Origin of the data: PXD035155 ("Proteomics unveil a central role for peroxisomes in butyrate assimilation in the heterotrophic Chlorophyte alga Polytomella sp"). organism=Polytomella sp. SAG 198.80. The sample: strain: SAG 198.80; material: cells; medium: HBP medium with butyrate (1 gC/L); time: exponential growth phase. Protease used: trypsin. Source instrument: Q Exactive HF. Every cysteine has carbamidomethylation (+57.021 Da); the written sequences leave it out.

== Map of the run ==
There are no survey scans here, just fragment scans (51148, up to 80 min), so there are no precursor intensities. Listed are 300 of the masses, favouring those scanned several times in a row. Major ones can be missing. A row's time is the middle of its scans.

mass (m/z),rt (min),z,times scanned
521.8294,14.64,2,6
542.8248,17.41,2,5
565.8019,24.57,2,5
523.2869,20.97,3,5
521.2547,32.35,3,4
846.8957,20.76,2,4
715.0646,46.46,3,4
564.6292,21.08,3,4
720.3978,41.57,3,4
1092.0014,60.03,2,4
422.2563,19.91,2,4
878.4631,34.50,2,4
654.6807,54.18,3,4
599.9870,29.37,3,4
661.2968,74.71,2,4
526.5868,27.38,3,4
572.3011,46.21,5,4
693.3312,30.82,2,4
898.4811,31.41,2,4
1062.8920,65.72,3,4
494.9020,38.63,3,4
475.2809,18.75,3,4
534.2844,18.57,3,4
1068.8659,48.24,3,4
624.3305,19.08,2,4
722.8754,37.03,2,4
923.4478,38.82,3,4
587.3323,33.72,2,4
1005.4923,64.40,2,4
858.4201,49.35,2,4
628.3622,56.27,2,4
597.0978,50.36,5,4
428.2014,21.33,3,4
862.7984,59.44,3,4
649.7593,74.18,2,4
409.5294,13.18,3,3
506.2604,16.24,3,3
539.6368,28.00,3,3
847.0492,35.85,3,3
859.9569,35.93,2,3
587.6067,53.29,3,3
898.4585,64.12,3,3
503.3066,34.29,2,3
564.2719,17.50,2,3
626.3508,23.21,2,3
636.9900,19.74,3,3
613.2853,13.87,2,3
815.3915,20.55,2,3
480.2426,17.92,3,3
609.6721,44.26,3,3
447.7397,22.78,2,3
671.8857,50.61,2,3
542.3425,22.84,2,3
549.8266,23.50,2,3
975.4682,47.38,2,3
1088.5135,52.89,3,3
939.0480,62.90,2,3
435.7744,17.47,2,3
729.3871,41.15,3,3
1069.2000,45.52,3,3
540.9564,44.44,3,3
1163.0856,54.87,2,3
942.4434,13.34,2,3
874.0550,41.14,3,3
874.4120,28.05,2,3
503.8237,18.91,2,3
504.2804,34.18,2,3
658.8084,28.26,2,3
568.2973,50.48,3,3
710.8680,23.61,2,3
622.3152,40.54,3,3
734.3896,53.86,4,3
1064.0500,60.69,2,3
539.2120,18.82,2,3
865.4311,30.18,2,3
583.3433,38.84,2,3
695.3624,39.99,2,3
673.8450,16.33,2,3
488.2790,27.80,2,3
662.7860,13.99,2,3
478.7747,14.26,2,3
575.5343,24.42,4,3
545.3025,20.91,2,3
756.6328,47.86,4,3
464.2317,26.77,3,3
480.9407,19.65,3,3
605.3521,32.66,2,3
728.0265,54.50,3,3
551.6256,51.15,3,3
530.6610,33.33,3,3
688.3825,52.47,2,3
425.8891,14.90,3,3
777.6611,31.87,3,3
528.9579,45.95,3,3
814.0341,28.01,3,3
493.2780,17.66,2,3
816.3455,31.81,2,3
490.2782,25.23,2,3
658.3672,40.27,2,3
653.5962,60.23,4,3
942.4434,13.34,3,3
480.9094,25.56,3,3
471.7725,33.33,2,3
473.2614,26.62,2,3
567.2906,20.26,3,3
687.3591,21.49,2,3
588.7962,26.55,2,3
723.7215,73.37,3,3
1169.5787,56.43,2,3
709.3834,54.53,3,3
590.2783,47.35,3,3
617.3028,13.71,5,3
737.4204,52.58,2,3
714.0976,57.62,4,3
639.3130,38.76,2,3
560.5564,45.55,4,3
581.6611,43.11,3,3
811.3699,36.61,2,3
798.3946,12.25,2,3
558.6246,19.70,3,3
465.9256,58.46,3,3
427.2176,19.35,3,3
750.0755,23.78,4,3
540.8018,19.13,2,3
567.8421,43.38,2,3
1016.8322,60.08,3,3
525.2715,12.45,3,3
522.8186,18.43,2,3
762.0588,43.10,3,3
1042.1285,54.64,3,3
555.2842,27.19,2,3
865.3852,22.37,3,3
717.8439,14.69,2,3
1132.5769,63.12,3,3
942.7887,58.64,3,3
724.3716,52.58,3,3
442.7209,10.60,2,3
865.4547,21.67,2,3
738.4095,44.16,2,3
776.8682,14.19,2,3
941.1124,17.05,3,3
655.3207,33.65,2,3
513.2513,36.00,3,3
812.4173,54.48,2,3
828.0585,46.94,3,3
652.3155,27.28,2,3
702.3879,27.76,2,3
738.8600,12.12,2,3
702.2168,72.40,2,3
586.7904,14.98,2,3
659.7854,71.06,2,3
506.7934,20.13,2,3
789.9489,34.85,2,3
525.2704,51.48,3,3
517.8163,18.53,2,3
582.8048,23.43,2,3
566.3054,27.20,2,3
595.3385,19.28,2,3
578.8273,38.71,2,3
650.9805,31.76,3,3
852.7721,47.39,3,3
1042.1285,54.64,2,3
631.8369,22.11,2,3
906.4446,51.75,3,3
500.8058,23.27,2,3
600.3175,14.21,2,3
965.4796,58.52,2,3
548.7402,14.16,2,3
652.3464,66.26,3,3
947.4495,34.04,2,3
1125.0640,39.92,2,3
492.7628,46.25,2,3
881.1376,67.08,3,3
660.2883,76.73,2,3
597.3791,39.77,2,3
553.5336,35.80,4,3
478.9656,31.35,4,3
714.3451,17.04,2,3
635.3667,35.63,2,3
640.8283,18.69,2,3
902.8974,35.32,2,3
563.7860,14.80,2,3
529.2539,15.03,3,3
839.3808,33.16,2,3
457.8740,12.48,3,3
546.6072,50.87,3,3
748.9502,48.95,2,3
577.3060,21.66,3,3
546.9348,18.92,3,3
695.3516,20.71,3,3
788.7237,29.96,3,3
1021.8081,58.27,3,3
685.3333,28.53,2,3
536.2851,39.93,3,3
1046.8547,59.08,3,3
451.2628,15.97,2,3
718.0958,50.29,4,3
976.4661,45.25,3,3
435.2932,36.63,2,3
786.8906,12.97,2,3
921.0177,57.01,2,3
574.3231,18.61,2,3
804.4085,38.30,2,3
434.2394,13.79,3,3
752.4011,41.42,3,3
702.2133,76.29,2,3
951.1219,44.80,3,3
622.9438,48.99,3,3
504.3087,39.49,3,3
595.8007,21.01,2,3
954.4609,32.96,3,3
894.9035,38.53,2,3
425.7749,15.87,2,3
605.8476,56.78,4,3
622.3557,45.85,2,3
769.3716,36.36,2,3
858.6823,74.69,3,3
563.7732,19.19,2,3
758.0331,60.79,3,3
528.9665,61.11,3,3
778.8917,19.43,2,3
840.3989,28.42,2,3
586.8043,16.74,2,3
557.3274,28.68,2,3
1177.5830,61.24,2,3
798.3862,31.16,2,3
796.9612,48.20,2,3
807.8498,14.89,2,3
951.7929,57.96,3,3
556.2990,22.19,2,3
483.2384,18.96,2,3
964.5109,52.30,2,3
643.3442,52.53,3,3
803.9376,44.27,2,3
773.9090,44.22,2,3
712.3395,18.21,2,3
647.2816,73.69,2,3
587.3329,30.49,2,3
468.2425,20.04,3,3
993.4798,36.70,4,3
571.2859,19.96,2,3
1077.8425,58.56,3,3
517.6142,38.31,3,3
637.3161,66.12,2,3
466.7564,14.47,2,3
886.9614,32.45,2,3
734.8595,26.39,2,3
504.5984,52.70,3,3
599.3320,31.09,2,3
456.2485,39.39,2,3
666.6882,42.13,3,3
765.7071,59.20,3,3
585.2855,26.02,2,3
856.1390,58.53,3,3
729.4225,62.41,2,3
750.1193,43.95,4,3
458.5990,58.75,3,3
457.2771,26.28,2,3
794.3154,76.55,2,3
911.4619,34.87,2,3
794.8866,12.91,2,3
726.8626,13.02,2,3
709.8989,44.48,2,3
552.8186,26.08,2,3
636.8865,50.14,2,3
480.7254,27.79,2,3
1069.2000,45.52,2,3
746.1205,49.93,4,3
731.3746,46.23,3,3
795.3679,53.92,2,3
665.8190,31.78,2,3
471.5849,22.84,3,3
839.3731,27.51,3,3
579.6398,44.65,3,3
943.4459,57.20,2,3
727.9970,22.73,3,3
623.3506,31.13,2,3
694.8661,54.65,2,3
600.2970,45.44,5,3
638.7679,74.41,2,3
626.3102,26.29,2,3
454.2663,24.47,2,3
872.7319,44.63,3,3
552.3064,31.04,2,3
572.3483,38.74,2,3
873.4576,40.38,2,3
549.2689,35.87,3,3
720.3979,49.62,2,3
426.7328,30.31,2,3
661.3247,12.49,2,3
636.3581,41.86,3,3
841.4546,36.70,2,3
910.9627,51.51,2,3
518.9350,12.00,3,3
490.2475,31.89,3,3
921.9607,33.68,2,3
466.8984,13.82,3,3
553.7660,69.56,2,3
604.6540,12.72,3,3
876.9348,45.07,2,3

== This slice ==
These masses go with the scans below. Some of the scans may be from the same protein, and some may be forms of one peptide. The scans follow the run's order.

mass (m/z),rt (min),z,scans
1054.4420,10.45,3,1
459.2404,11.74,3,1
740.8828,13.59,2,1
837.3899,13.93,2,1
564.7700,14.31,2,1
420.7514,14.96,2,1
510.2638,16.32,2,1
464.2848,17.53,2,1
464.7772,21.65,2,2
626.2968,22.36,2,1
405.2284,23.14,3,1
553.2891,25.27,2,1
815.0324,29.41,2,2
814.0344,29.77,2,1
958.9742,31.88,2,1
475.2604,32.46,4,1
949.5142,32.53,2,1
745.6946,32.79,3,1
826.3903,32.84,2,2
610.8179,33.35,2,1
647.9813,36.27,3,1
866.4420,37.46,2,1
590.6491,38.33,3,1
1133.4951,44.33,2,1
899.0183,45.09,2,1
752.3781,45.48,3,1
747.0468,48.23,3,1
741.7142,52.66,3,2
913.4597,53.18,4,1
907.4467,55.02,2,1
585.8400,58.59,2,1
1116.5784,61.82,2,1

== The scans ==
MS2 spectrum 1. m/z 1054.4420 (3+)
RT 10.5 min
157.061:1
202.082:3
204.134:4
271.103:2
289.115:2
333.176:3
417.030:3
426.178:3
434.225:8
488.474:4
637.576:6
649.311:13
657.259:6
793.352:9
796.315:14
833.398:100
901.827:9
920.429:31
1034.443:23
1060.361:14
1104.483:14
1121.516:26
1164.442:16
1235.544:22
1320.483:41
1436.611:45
Peak assignments:
int. SN 202.082
y_2 204.134
int. SNS-H2O 271.103
int. SNS 289.115
y_3 333.176
y_4 434.225
y_6 649.311
b_6-H2O 657.259
y_8 833.398
y_9 920.429
y_21-NH3²⁺ 1034.443
y_11-NH3 1104.483
y_11 1121.516
b_11 1164.442
y_12 1235.544
b_13-H2O 1320.483
y_14 1436.611
Proposed sequence: STDFSHSNSNSSSSNSVNSNSNSPSSQTEGK, very likely

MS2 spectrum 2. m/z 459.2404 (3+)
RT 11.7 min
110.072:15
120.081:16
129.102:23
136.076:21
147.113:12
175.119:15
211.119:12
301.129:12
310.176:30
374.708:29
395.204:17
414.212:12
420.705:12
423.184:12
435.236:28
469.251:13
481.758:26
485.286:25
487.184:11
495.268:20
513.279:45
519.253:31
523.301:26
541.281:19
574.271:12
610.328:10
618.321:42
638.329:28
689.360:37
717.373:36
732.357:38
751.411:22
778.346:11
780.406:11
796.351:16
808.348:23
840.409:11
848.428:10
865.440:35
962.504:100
Peak assignments:
immonium H 110.072
immonium Y 136.076
y_1 175.119
y_3 395.204
b_3 414.212
y_8²⁺ 481.758
y_4 523.301
y_9-H2O²⁺ 541.281
y_5 638.329
y_6 751.411
y_7-NH3 848.428
y_7 865.440
y_8 962.504
Proposed sequence: IYHPNIDKYGR, near certain

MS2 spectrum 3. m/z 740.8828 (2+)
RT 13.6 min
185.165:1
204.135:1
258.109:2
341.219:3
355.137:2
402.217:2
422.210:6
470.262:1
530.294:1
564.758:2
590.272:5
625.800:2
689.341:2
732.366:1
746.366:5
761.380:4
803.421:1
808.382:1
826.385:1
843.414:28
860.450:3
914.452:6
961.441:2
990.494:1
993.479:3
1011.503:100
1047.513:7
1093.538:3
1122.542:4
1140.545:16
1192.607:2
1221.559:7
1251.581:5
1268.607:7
Peak assignments:
a_2 185.165
int. QE 258.109
b_3 341.219
y_8²⁺ 422.210
b_4 470.262
y_5 590.272
y_12-H2O²⁺ 625.800
y_6 689.341
p-NH3²⁺ 732.366
y_7 746.366
y_8-NH3 826.385
y_8 843.414
y_9 914.452
y_10 1011.503
y_11-H2O 1122.542
y_11 1140.545
y_12-NH3 1251.581
y_12 1268.607
Proposed sequence: LVQEPAPGVSACPR, near certain

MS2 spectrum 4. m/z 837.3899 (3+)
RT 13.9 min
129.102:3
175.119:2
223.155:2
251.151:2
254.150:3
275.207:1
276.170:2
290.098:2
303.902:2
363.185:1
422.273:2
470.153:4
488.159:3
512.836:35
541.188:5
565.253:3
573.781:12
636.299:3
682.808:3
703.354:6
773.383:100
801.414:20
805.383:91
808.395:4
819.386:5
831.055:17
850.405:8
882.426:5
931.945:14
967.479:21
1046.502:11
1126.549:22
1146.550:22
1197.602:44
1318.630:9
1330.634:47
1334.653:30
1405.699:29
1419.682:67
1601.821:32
Peak assignments:
y_1-H2O 129.102
y_2 275.207
int. SSD 290.098
y_3 422.273
b_5-NH3 488.159
y_13²⁺ 703.354
y_15²⁺ 801.414
p-H2O³⁺ 831.055
y_17²⁺ 931.945
y_18²⁺ 967.479
y_20²⁺ 1046.502
y_11 1197.602
y_12 1334.653
y_13 1405.699
y_15 1601.821
Proposed sequence: QSSDSAATCPVAHASSNDTSLFKK selected as M+1, likely or Q[Deamidated]SSDSAATCPVAHASSNDTSLFKK, long shot

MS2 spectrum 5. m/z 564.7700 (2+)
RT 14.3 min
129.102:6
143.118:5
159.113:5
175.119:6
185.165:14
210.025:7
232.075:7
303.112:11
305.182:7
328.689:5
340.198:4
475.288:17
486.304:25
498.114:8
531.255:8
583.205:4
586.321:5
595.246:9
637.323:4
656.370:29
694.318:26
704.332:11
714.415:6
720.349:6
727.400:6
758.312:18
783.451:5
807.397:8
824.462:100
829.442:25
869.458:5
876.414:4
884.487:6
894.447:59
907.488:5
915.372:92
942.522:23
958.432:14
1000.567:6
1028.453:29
Peak assignments:
a_2 143.118
y_1 175.119
y_5-CH4SO 531.255
y_5 595.246
y_6-CH4SO 694.318
y_6 758.312
y_7-CH4SO 807.397
y_8 958.432
Proposed sequence: AVSLYTDM[Oxidation]GR, very likely

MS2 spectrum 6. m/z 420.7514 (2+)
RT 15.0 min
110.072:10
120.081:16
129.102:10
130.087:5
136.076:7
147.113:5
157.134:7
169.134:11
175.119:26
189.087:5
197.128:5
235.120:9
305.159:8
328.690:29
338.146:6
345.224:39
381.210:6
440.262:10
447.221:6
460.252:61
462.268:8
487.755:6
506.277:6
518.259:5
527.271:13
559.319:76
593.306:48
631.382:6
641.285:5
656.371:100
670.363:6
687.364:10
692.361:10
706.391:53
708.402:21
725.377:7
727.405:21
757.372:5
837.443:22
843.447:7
Peak assignments: -
Proposed sequence: unknown

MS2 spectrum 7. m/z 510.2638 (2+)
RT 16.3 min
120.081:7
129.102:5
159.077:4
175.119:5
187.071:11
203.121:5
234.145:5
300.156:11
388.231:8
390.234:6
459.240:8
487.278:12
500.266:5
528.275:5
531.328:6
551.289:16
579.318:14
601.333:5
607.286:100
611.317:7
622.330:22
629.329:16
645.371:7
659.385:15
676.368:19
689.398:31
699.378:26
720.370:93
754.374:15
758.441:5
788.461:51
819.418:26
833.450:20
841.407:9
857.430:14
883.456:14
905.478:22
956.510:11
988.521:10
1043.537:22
Peak assignments:
y_1-H2O 129.102
a_2 159.077
b_2 187.071
y_2 234.145
b_3 300.156
y_4 390.234
y_6 607.286
y_7 720.370
y_8 833.450
Proposed sequence: DALLGCGVSK, near certain

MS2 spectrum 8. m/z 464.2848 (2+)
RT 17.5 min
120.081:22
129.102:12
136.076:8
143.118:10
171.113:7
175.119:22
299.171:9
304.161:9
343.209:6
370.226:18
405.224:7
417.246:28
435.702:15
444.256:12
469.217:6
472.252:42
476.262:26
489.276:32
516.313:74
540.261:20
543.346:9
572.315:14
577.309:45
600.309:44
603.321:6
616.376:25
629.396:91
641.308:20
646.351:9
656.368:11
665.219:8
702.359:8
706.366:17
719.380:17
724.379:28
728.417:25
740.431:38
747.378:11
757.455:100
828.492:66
Peak assignments:
a_2 143.118
b_2 171.113
y_1 175.119
b_3 299.171
y_2 304.161
y_6-H2O²⁺ 370.226
y_3 417.246
y_4 516.313
y_5 629.396
y_6-NH3 740.431
y_6 757.455
y_7 828.492
Proposed sequence: VAQLVIER, near certain

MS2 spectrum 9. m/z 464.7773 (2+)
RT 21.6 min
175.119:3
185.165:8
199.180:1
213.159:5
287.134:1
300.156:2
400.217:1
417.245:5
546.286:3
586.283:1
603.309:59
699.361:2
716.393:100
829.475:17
Against scan 8, this peptide measures about 0.99 Da heavier. Shared peaks include scan 8's y_1 and y_3. Moved by the same mass: that scan's b_3 to 300.156, y_7 to 829.475.
Peak assignments:
y_1 175.119
y_2-NH3 287.134
b_3 300.156
y_3-NH3 400.217
y_3 417.245
y_7 829.475
Proposed sequence: VAQ[Deamidated]LVIER, very likely

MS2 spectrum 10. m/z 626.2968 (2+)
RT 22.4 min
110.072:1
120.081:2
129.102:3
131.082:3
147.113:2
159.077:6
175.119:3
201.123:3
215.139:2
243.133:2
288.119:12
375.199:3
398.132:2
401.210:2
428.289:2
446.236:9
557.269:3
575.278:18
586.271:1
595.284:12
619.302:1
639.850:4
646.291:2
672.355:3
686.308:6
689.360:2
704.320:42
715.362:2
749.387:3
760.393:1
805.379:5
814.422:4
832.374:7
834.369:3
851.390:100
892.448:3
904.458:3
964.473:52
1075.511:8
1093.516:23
Peak assignments:
immonium F 120.081
a_2 131.082
b_2 159.077
y_1 175.119
int. EL-CO 215.139
int. EL 243.133
b_3 288.119
y_3 375.199
y_4 446.236
y_5-H2O 557.269
y_5 575.278
y_6-H2O 686.308
y_6 704.320
y_7-NH3 834.369
y_7 851.390
y_8 964.473
y_9-H2O 1075.511
y_9 1093.516
Proposed sequence: SAELFEEAAER, near certain

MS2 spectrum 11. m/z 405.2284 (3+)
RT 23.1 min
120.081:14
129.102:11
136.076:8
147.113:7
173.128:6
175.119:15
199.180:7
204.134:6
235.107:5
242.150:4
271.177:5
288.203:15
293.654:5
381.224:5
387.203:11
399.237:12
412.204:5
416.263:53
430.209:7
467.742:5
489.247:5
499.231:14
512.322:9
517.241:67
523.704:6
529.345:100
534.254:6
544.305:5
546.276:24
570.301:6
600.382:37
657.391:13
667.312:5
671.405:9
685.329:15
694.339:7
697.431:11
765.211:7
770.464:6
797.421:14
Peak assignments:
y_1 175.119
int. LQ 242.150
y_2-NH3 271.177
y_2 288.203
y_3-NH3 399.237
y_3 416.263
b_3 430.209
a_4 489.247
b_4-H2O 499.231
y_4-NH3 512.322
b_4 517.241
y_4 529.345
y_5 600.382
b_6 685.329
y_6 697.431
Proposed sequence: DKWSPALQIR, near certain

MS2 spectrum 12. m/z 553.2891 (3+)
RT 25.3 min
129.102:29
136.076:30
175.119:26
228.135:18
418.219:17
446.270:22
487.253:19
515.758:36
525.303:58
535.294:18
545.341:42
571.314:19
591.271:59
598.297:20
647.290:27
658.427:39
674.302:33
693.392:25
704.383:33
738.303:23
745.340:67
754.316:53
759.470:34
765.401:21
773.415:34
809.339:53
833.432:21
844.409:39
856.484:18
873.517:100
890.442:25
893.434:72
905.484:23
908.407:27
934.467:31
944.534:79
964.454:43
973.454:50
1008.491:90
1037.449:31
Peak assignments:
y_1-H2O 129.102
b_5 525.303
b_7 693.392
y_6 754.316
b_8-NH3 773.415
y_8 964.454
Proposed sequence: GLKPEPAPLSEFEDK selected as M+1, toss-up

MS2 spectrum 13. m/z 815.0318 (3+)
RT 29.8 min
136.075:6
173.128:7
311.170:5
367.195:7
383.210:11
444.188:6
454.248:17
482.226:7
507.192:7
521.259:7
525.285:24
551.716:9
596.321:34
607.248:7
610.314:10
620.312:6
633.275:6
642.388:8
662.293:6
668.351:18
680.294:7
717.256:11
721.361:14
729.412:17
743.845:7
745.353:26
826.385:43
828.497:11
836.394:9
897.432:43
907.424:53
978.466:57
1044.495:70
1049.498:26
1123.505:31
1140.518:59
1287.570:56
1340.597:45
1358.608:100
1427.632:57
Peak assignments:
a_2 173.128
y_5 521.259
y_6 620.312
y_7 721.361
y_8 836.394
y_9 907.424
y_10 978.466
y_11 1049.498
Proposed sequence: VTPGTCWDASSSAAAAADTVSSEAK selected as M+3, very likely

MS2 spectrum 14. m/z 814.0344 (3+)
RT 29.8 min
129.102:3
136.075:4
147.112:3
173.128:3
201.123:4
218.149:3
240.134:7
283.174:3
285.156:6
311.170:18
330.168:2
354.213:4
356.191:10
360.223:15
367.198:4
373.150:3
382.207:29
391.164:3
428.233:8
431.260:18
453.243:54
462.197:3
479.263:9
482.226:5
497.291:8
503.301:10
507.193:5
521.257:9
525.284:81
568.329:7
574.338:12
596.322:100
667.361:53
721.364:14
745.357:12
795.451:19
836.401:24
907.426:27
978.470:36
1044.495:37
Peak assignments:
y_1-H2O 129.102
y_1 147.112
a_2 173.128
b_2 201.123
y_2 218.149
y_3-NH3 330.168
y_5 521.257
y_7 721.364
y_8 836.401
y_9 907.426
y_10 978.470
Proposed sequence: VTPGTCWDASSSAAAAADTVSSEAK, very likely

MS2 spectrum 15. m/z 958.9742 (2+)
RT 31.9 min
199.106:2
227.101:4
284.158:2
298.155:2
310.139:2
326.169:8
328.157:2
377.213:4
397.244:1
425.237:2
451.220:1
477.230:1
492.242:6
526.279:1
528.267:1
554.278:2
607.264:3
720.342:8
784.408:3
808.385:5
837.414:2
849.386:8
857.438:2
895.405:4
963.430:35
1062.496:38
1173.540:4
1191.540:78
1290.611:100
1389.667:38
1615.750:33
Peak assignments:
int. TP 199.106
int. PE 227.101
b_3-H2O 284.158
int. PEV 326.169
y_3 377.213
int. PEVV 425.237
y_4 492.242
b_5 528.267
int. PEVVE 554.278
y_5 607.264
y_6 720.342
y_14²⁺ 808.385
b_8-H2O 837.414
y_7 849.386
y_8 963.430
y_9 1062.496
y_10-H2O 1173.540
y_10 1191.540
y_11 1290.611
y_12 1389.667
y_14 1615.750
Proposed sequence: ISTPEVVEVNELDDTTR, near certain

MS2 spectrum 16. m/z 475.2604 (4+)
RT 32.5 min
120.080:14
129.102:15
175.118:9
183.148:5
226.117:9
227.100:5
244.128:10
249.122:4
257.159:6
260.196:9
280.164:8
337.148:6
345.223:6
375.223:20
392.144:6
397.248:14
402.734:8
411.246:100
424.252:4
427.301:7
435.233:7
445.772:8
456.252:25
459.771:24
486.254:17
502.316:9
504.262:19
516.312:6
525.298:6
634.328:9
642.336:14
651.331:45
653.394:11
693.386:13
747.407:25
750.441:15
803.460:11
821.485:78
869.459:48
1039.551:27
Peak assignments:
immonium F 120.080
int. PE 227.100
int. DK 244.128
y_2 260.196
y_3 375.223
int. FED 392.144
b_8-NH3²⁺ 402.734
b_8²⁺ 411.246
b_4 427.301
b_9²⁺ 459.771
y_4-H2O 486.254
y_4 504.262
b_10²⁺ 516.312
y_5 651.331
b_6 653.394
b_7 750.441
b_8 821.485
Proposed sequence: KGLKPEPAPLSEFEDKL, near certain

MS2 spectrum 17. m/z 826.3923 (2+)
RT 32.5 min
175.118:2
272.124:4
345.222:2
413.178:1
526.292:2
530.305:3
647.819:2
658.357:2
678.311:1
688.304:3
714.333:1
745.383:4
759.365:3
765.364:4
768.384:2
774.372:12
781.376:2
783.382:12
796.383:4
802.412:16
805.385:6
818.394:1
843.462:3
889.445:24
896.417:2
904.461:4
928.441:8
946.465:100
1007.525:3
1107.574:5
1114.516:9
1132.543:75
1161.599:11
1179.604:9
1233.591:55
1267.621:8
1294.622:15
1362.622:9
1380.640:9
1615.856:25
Peak assignments:
y_1 175.118
b_3 272.124
y_3 345.222
y_5 530.305
y_6 658.357
b_6-H2O 688.304
y_7 745.383
y_8 802.412
y_9 889.445
y_10 946.465
y_11 1132.543
y_12 1233.591
y_13 1380.640
Proposed sequence: GDVFTWGSGSQGQLGR, near certain

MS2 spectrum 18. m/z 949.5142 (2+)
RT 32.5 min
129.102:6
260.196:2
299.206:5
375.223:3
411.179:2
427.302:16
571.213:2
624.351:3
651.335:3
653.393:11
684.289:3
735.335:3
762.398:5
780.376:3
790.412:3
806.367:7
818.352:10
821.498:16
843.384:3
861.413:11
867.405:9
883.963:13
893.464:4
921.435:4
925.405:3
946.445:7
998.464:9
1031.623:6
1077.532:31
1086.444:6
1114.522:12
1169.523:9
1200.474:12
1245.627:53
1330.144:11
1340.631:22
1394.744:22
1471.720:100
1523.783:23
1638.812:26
Same neutral mass as scan 16, in a different charge state and at about the same time. Recurring here: scan 16's b_4, b_6, b_8, y_2, y_3 and y_5.
Peak assignments:
y_2 260.196
b_3 299.206
y_3 375.223
b_4 427.302
b_12²⁺ 624.351
y_5 651.335
b_6 653.393
b_14²⁺ 762.398
y_6 780.376
b_8 821.498
y_7 867.405
b_16²⁺ 883.963
b_10 1031.623
y_9 1077.532
y_11 1245.627
b_13 1394.744
y_13 1471.720
b_14 1523.783
b_15 1638.812
Proposed sequence: KGLKPEPAPLSEFEDKL, near certain

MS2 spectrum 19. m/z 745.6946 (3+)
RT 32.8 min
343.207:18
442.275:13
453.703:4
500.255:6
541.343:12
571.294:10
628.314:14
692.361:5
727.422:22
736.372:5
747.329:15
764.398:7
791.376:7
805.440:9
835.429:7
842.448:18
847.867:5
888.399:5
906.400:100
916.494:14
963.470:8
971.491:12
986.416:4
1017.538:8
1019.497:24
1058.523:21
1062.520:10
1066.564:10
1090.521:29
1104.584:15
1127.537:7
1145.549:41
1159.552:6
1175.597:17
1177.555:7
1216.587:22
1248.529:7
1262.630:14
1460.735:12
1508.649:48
Peak assignments:
y_3 343.207
y_4 442.275
b_10²⁺ 453.703
b_6 500.255
y_5 541.343
b_7 571.294
b_8 628.314
y_6 727.422
b_9 791.376
y_7 842.448
b_17²⁺ 847.867
b_10-H2O 888.399
b_10 906.400
y_8 971.491
y_9 1058.523
b_12 1090.521
y_10-H2O 1127.537
y_10 1145.549
b_13-H2O 1159.552
b_13 1177.555
y_11 1216.587
b_16 1508.649
Proposed sequence: RGSAGAAGYDLASSEDWVVPAR, near certain

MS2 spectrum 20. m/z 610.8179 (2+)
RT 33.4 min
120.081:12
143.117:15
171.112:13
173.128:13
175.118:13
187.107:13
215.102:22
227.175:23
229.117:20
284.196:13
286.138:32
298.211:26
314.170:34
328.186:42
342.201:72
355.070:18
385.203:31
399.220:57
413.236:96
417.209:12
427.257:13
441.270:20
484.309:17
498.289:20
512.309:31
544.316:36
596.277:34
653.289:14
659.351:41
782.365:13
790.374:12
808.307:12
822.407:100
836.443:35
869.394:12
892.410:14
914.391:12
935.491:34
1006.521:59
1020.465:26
Peak assignments:
y_1 175.118
a_2 187.107
b_2 215.102
int. VAL 284.196
b_3 286.138
b_4 399.220
y_6 544.316
y_7 659.351
y_8 822.407
y_9 935.491
y_10 1006.521
Proposed sequence: DVALYDIAAGGR, near certain

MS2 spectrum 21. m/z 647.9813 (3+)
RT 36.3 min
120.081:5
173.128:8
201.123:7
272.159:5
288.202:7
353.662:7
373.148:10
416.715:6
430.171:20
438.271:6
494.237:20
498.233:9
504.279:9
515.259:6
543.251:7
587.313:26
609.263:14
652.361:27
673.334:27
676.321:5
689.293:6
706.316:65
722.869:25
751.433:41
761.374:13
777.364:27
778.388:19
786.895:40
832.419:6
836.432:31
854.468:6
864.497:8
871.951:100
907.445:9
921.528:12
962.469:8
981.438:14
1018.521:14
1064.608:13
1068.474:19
Peak assignments:
immonium F 120.081
int. ALS 272.159
y_6²⁺ 353.662
y_4 494.237
y_5 609.263
y_6-NH3 689.293
y_6 706.316
b_7 761.374
y_9 981.438
b_10 1018.521
y_10 1068.474
Proposed sequence: FKDEIGALSGFAPDSTMR, very likely

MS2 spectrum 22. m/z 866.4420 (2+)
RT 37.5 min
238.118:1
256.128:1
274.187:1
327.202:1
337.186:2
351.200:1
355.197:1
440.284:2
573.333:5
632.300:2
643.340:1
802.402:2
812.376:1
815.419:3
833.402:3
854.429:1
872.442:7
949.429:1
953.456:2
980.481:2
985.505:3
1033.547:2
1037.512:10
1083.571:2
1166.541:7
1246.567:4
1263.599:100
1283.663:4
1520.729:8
Peak assignments:
int. PGT-H2O 238.118
int. PGT 256.128
b_4-H2O 351.200
int. PGTV 355.197
y_5 573.333
y_11²⁺ 632.300
y_7 833.402
y_8 980.481
y_9 1037.512
y_10 1166.541
y_11-NH3 1246.567
y_11 1263.599
y_14 1520.729
Proposed sequence: IPGTVPEGFMEPSTLR selected as M+1, very likely

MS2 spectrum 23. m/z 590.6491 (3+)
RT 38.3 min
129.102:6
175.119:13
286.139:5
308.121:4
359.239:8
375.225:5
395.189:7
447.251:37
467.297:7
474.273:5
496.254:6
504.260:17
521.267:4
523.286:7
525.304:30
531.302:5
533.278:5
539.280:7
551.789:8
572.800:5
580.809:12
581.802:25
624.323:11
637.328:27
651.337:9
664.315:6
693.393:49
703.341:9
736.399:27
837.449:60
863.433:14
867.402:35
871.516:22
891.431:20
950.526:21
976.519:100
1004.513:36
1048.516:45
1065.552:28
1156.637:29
Relative to scan 16, this peptide measures about 128.09 Da lighter. Recurring here: scan 16's y_3, y_4 and y_5. Moved by the same mass: scan 16's b_6 to 525.304 (b_5 here), b_8 to 693.393 (b_7 here).
Peak assignments:
y_3 375.225
y_4 504.260
b_5 525.304
y_9²⁺ 539.280
b_11-NH3²⁺ 551.789
y_5 651.337
b_7 693.393
y_7 867.402
Proposed sequence: GLKPEPAPLSEFEDKL, very likely
Probably mixed in: IDITVYDALR (2+), giving y_1 175.119, y_3 359.239, y_5 637.328, y_6 736.399, y_7 837.449, y_8 950.526, y_9 1065.552

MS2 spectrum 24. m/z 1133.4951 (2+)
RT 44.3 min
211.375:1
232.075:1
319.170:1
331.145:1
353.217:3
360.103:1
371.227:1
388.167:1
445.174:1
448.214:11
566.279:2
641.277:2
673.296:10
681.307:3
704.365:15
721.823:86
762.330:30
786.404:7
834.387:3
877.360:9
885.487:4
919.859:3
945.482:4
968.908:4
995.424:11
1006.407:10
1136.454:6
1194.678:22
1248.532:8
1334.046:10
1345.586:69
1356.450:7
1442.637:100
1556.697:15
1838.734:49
Peak assignments: -
Proposed sequence: unknown

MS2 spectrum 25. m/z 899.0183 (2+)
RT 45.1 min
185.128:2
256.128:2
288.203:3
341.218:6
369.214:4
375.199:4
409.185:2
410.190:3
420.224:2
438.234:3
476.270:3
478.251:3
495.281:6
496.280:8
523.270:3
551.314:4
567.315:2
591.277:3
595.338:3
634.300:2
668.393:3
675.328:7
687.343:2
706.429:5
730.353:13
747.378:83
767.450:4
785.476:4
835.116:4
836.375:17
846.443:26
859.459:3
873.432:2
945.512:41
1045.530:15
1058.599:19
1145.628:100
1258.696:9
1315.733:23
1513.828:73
Peak assignments:
b_2 185.128
int. PTG 256.128
int. PTGI 369.214
y_7-NH3 730.353
y_7 747.378
y_8 846.443
y_9 945.512
y_10 1058.599
y_11 1145.628
y_12 1258.696
y_13 1315.733
y_15 1513.828
Proposed sequence: AIVPTGISIVVPPGTYGR, near certain

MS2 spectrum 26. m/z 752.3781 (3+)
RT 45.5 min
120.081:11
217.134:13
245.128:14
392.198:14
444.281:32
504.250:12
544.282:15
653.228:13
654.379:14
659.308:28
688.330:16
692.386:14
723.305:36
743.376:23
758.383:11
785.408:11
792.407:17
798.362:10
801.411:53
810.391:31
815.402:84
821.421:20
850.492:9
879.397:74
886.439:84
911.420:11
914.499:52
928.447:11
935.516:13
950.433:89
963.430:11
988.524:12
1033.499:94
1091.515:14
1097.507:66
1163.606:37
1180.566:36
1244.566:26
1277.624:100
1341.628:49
Peak assignments:
immonium F 120.081
int. PFF 392.198
b_4 504.250
y_5-CH4SO 544.282
y_6-CH4SO 659.308
b_6 688.330
y_6 723.305
b_7 801.411
y_8-CH4SO 815.402
y_8 879.397
y_9-CH4SO 886.439
b_8 914.499
y_9 950.433
y_10-CH4SO 1033.499
y_10 1097.507
y_11-CH4SO 1180.566
y_11 1244.566
y_12-CH4SO 1277.624
y_12 1341.628
Proposed sequence: IM[Oxidation]KDPSLIPFFAGVDM[Oxidation]ASQR, very likely

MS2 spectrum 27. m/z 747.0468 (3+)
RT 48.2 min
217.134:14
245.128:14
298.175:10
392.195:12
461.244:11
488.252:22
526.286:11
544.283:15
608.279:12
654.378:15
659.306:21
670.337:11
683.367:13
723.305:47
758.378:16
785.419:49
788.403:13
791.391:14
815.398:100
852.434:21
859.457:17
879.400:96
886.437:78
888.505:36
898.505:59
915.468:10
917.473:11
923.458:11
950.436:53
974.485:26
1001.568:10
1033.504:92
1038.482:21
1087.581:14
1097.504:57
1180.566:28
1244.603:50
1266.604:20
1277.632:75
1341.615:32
Compared with scan 26, this peptide measures about 15.99 Da lighter. Shared peaks include that scan's y_6, y_8, y_9, y_10 and y_12. Shifted by that mass: that scan's b_4 to 488.252, b_7 to 785.419, b_8 to 898.505.
Peak assignments:
a_2 217.134
b_2 245.128
int. PSL 298.175
int. PFF 392.195
y_4 461.244
b_4 488.252
y_5-CH4SO 544.283
y_5 608.279
y_6-CH4SO 659.306
y_6 723.305
y_7-CH4SO 758.378
b_7 785.419
y_8-CH4SO 815.398
y_8 879.400
y_9-CH4SO 886.437
b_8 898.505
y_9 950.436
y_10-CH4SO 1033.504
y_10 1097.504
y_11-CH4SO 1180.566
y_12 1341.615
Proposed sequence: IMKDPSLIPFFAGVDM[Oxidation]ASQR, near certain

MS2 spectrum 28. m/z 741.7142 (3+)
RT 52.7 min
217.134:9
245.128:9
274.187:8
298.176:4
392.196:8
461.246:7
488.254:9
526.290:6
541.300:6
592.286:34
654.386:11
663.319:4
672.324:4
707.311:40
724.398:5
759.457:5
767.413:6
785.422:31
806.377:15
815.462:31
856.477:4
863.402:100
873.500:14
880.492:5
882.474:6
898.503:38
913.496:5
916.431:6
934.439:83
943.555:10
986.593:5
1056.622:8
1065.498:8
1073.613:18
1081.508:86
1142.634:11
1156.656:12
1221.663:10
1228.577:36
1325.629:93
Relative to scan 27, the neutral mass is about 16.00 Da lighter. Shared peaks include that scan's b_2, b_4, b_7, b_8 and y_4. Moved by the same mass: that scan's y_5 to 592.286, y_6 to 707.311, y_8 to 863.402, y_9 to 934.439, y_10 to 1081.508.
Peak assignments:
a_2 217.134
b_2 245.128
int. PSL 298.176
int. PFF 392.196
y_4 461.246
b_4 488.254
y_5 592.286
y_12²⁺ 663.319
y_6 707.311
b_7-H2O 767.413
b_7 785.422
y_7 806.377
y_8 863.402
b_8-H2O 880.492
b_8 898.503
y_9-H2O 916.431
y_9 934.439
y_10 1081.508
b_10 1142.634
y_11 1228.577
y_12 1325.629
Proposed sequence: IMKDPSLIPFFAGVDMASQR, near certain

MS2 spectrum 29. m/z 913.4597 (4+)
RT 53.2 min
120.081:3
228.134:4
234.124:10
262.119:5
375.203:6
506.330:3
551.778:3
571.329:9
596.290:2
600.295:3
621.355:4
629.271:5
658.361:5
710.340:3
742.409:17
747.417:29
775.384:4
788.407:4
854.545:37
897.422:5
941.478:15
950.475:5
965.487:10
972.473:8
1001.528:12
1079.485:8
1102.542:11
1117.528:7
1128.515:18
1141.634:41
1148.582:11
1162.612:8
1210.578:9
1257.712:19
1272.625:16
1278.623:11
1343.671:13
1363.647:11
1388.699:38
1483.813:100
Peak assignments:
immonium F 120.081
int. AGV 228.134
a_2 234.124
b_2 262.119
b_3 375.203
y_4 506.330
y_9²⁺ 551.778
y_10-NH3²⁺ 600.295
y_5 621.355
y_13²⁺ 788.407
y_8 965.487
y_9 1102.542
b_25²⁺ 1343.671
y_11 1363.647
y_24²⁺ 1388.699
Proposed sequence: NFIDTGAGVIDEDYRGPVGVVLFNHSEQDFIVK, very likely

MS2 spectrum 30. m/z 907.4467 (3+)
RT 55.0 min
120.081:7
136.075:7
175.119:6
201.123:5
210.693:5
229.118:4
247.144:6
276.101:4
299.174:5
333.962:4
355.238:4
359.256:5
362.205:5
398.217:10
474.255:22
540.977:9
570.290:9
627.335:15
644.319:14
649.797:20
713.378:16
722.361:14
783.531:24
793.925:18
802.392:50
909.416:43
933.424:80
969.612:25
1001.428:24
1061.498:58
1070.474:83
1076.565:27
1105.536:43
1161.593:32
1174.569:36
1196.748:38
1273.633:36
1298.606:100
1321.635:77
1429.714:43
Peak assignments:
immonium F 120.081
y_1 175.119
int. EV-CO 201.123
int. EV 229.118
int. VF 247.144
b_3 398.217
y_5 644.319
b_11²⁺ 649.797
y_7 802.392
y_8 933.424
y_9 1061.498
b_9 1070.474
y_10 1174.569
b_11 1298.606
y_11 1321.635
Proposed sequence: IFHPETSEEVEVFLQMASGFHQR selected as M+2, very likely

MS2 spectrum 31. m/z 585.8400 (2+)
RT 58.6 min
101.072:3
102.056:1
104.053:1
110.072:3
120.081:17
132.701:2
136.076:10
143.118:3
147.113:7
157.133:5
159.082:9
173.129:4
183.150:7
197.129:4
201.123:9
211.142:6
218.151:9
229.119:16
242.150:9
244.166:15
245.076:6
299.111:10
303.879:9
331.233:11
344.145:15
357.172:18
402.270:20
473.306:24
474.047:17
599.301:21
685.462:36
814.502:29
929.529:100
Peak assignments:
a_2 101.072
immonium E 102.056
y_1 147.113
y_2-NH3 201.123
y_2 218.151
int. LD 229.119
b_3 242.150
int. DE 245.076
y_3 331.233
int. DEV 344.145
b_4 357.172
y_4 402.270
y_5 473.306
y_7 685.462
y_8 814.502
y_9 929.529
Proposed sequence: GALDEVLAALAK, near certain

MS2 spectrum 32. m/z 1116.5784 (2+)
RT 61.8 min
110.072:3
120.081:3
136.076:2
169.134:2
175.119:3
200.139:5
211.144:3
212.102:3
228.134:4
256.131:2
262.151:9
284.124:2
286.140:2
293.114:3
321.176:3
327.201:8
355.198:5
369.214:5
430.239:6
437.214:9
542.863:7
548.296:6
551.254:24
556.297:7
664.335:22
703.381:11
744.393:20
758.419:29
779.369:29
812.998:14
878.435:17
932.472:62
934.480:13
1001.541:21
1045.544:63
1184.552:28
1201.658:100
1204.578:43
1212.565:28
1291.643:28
Peak assignments: -
Proposed sequence: unassigned

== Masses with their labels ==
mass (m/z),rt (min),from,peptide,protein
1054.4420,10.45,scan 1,STDFSHSNSNSSSSNSVNSNSNSPSSQTEGK,FAD-binding PCMH-type domain-containing protein (A0A7S0UPY4)
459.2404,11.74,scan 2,IYHPNIDKYGR,UBC core domain-containing protein (A0A7S0YA40)
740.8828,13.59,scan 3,LVQEPAPGVSACPR,UBC core domain-containing protein (A0A7S0YA40)
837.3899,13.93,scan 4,QSSDSAATCPVAHASSNDTSLFKK selected as M+1 (uncertain),Group 1 truncated hemoglobin (A0A7S0VKG0)
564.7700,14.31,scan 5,AVSLYTDM[Oxidation]GR,Uncharacterized protein (A0A7S0VHJ8)
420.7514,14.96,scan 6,unknown,-
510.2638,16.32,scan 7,DALLGCGVSK,Group 1 truncated hemoglobin (A0A7S0VKG0)
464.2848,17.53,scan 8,VAQLVIER,Deoxyuridine 5'-triphosphate nucleotidohydrolase (A0A7S0V2X7)
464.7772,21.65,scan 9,VAQ[Deamidated]LVIER,Deoxyuridine 5'-triphosphate nucleotidohydrolase (A0A7S0V2X7)
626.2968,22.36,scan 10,SAELFEEAAER,Uncharacterized protein (A0A7S0VHJ8)
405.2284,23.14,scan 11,DKWSPALQIR,UBC core domain-containing protein (A0A7S0YA40)
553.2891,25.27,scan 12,GLKPEPAPLSEFEDK selected as M+1 (uncertain),"Elongation factor Tu, chloroplastic (A0A6U0UDS7), if the peptide is right"
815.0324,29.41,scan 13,VTPGTCWDASSSAAAAADTVSSEAK selected as M+3,Uncharacterized protein (A0A7S0V736)
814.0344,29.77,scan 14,VTPGTCWDASSSAAAAADTVSSEAK,Uncharacterized protein (A0A7S0V736)
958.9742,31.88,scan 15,ISTPEVVEVNELDDTTR,Deoxyuridine 5'-triphosphate nucleotidohydrolase (A0A7S0V2X7)
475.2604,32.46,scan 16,KGLKPEPAPLSEFEDKL,"Elongation factor Tu, chloroplastic (A0A6U0UDS7)"
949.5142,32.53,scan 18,KGLKPEPAPLSEFEDKL,"Elongation factor Tu, chloroplastic (A0A6U0UDS7)"
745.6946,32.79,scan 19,RGSAGAAGYDLASSEDWVVPAR,Deoxyuridine 5'-triphosphate nucleotidohydrolase (A0A7S0V2X7)
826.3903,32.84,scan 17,GDVFTWGSGSQGQLGR,Uncharacterized protein (A0A7S0V736)
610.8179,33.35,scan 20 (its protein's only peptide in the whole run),DVALYDIAAGGR,Uncharacterized protein (A0A7S0Y943) (rests on one peptide)
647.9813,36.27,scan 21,FKDEIGALSGFAPDSTMR,Uncharacterized protein (A0A7S0V736)
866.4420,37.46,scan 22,IPGTVPEGFMEPSTLR selected as M+1,FAD-binding PCMH-type domain-containing protein (A0A7S0UPY4)
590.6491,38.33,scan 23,GLKPEPAPLSEFEDKL,"Elongation factor Tu, chloroplastic (A0A6U0UDS7)"
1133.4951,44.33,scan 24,unknown,-
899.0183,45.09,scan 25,AIVPTGISIVVPPGTYGR,Deoxyuridine 5'-triphosphate nucleotidohydrolase (A0A7S0V2X7)
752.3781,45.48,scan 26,IM[Oxidation]KDPSLIPFFAGVDM[Oxidation]ASQR,Group 1 truncated hemoglobin (A0A7S0VKG0)
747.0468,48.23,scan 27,IMKDPSLIPFFAGVDM[Oxidation]ASQR,Group 1 truncated hemoglobin (A0A7S0VKG0)
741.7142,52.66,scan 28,IMKDPSLIPFFAGVDMASQR,Group 1 truncated hemoglobin (A0A7S0VKG0)
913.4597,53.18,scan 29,NFIDTGAGVIDEDYRGPVGVVLFNHSEQDFIVK,Deoxyuridine 5'-triphosphate nucleotidohydrolase (A0A7S0V2X7)
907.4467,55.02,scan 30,IFHPETSEEVEVFLQMASGFHQR selected as M+2,FAD-binding PCMH-type domain-containing protein (A0A7S0UPY4)
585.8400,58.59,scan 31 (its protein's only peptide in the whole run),GALDEVLAALAK,Uncharacterized protein (A0A7S0UQY3) (rests on one peptide)
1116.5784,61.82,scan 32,unknown,-

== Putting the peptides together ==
- Scans 1, 22 and 30: 3 peptides of FAD-binding PCMH-type domain-containing protein (PPAR00522_LOCUS5115, A0A7S0UPY4, Polytomella parva). These scans cover residues 62-77, 148-170 and 561-591 of its 722 residues.
- Scans 2, 3 and 11: 3 peptides of UBC core domain-containing protein (PPAR00522_LOCUS1536, A0A7S0YA40, Polytomella parva). These scans cover residues 23-36, 83-93 and 101-110 of its 158 residues.
- Scans 4, 7, 26, 27 and 28: 3 peptides of Group 1 truncated hemoglobin (PPAR00522_LOCUS21162, A0A7S0VKG0, Polytomella parva). These scans cover residues 8-31, 49-68 and 117-126 of its 286 residues.
- Scans 5 and 10: 2 peptides of Uncharacterized protein (PPAR00522_LOCUS18841, A0A7S0VHJ8, Polytomella parva). These scans cover residues 100-109 and 173-183 of its 299 residues.
- Scans 8, 9, 15, 19, 25 and 29: 5 peptides of Deoxyuridine 5'-triphosphate nucleotidohydrolase (PPAR00522_LOCUS9159, A0A7S0V2X7, Polytomella parva). These scans cover residues 86-107, 110-127, 138-170 and 175-199 of its 209 residues.
- Scans 13, 14, 17 and 21: 3 peptides of Uncharacterized protein (PPAR00522_LOCUS15655, A0A7S0V736, Polytomella parva). These scans cover residues 409-433, 475-492 and 525-540 of its 594 residues.
- Scans 16, 18 and 23: 2 peptides of Elongation factor Tu, chloroplastic (PPAR00522_LOCUS3207, A0A6U0UDS7, Polytomella parva). These scans cover residues 829-845 of its 845 residues. Scan 12 may belong here too.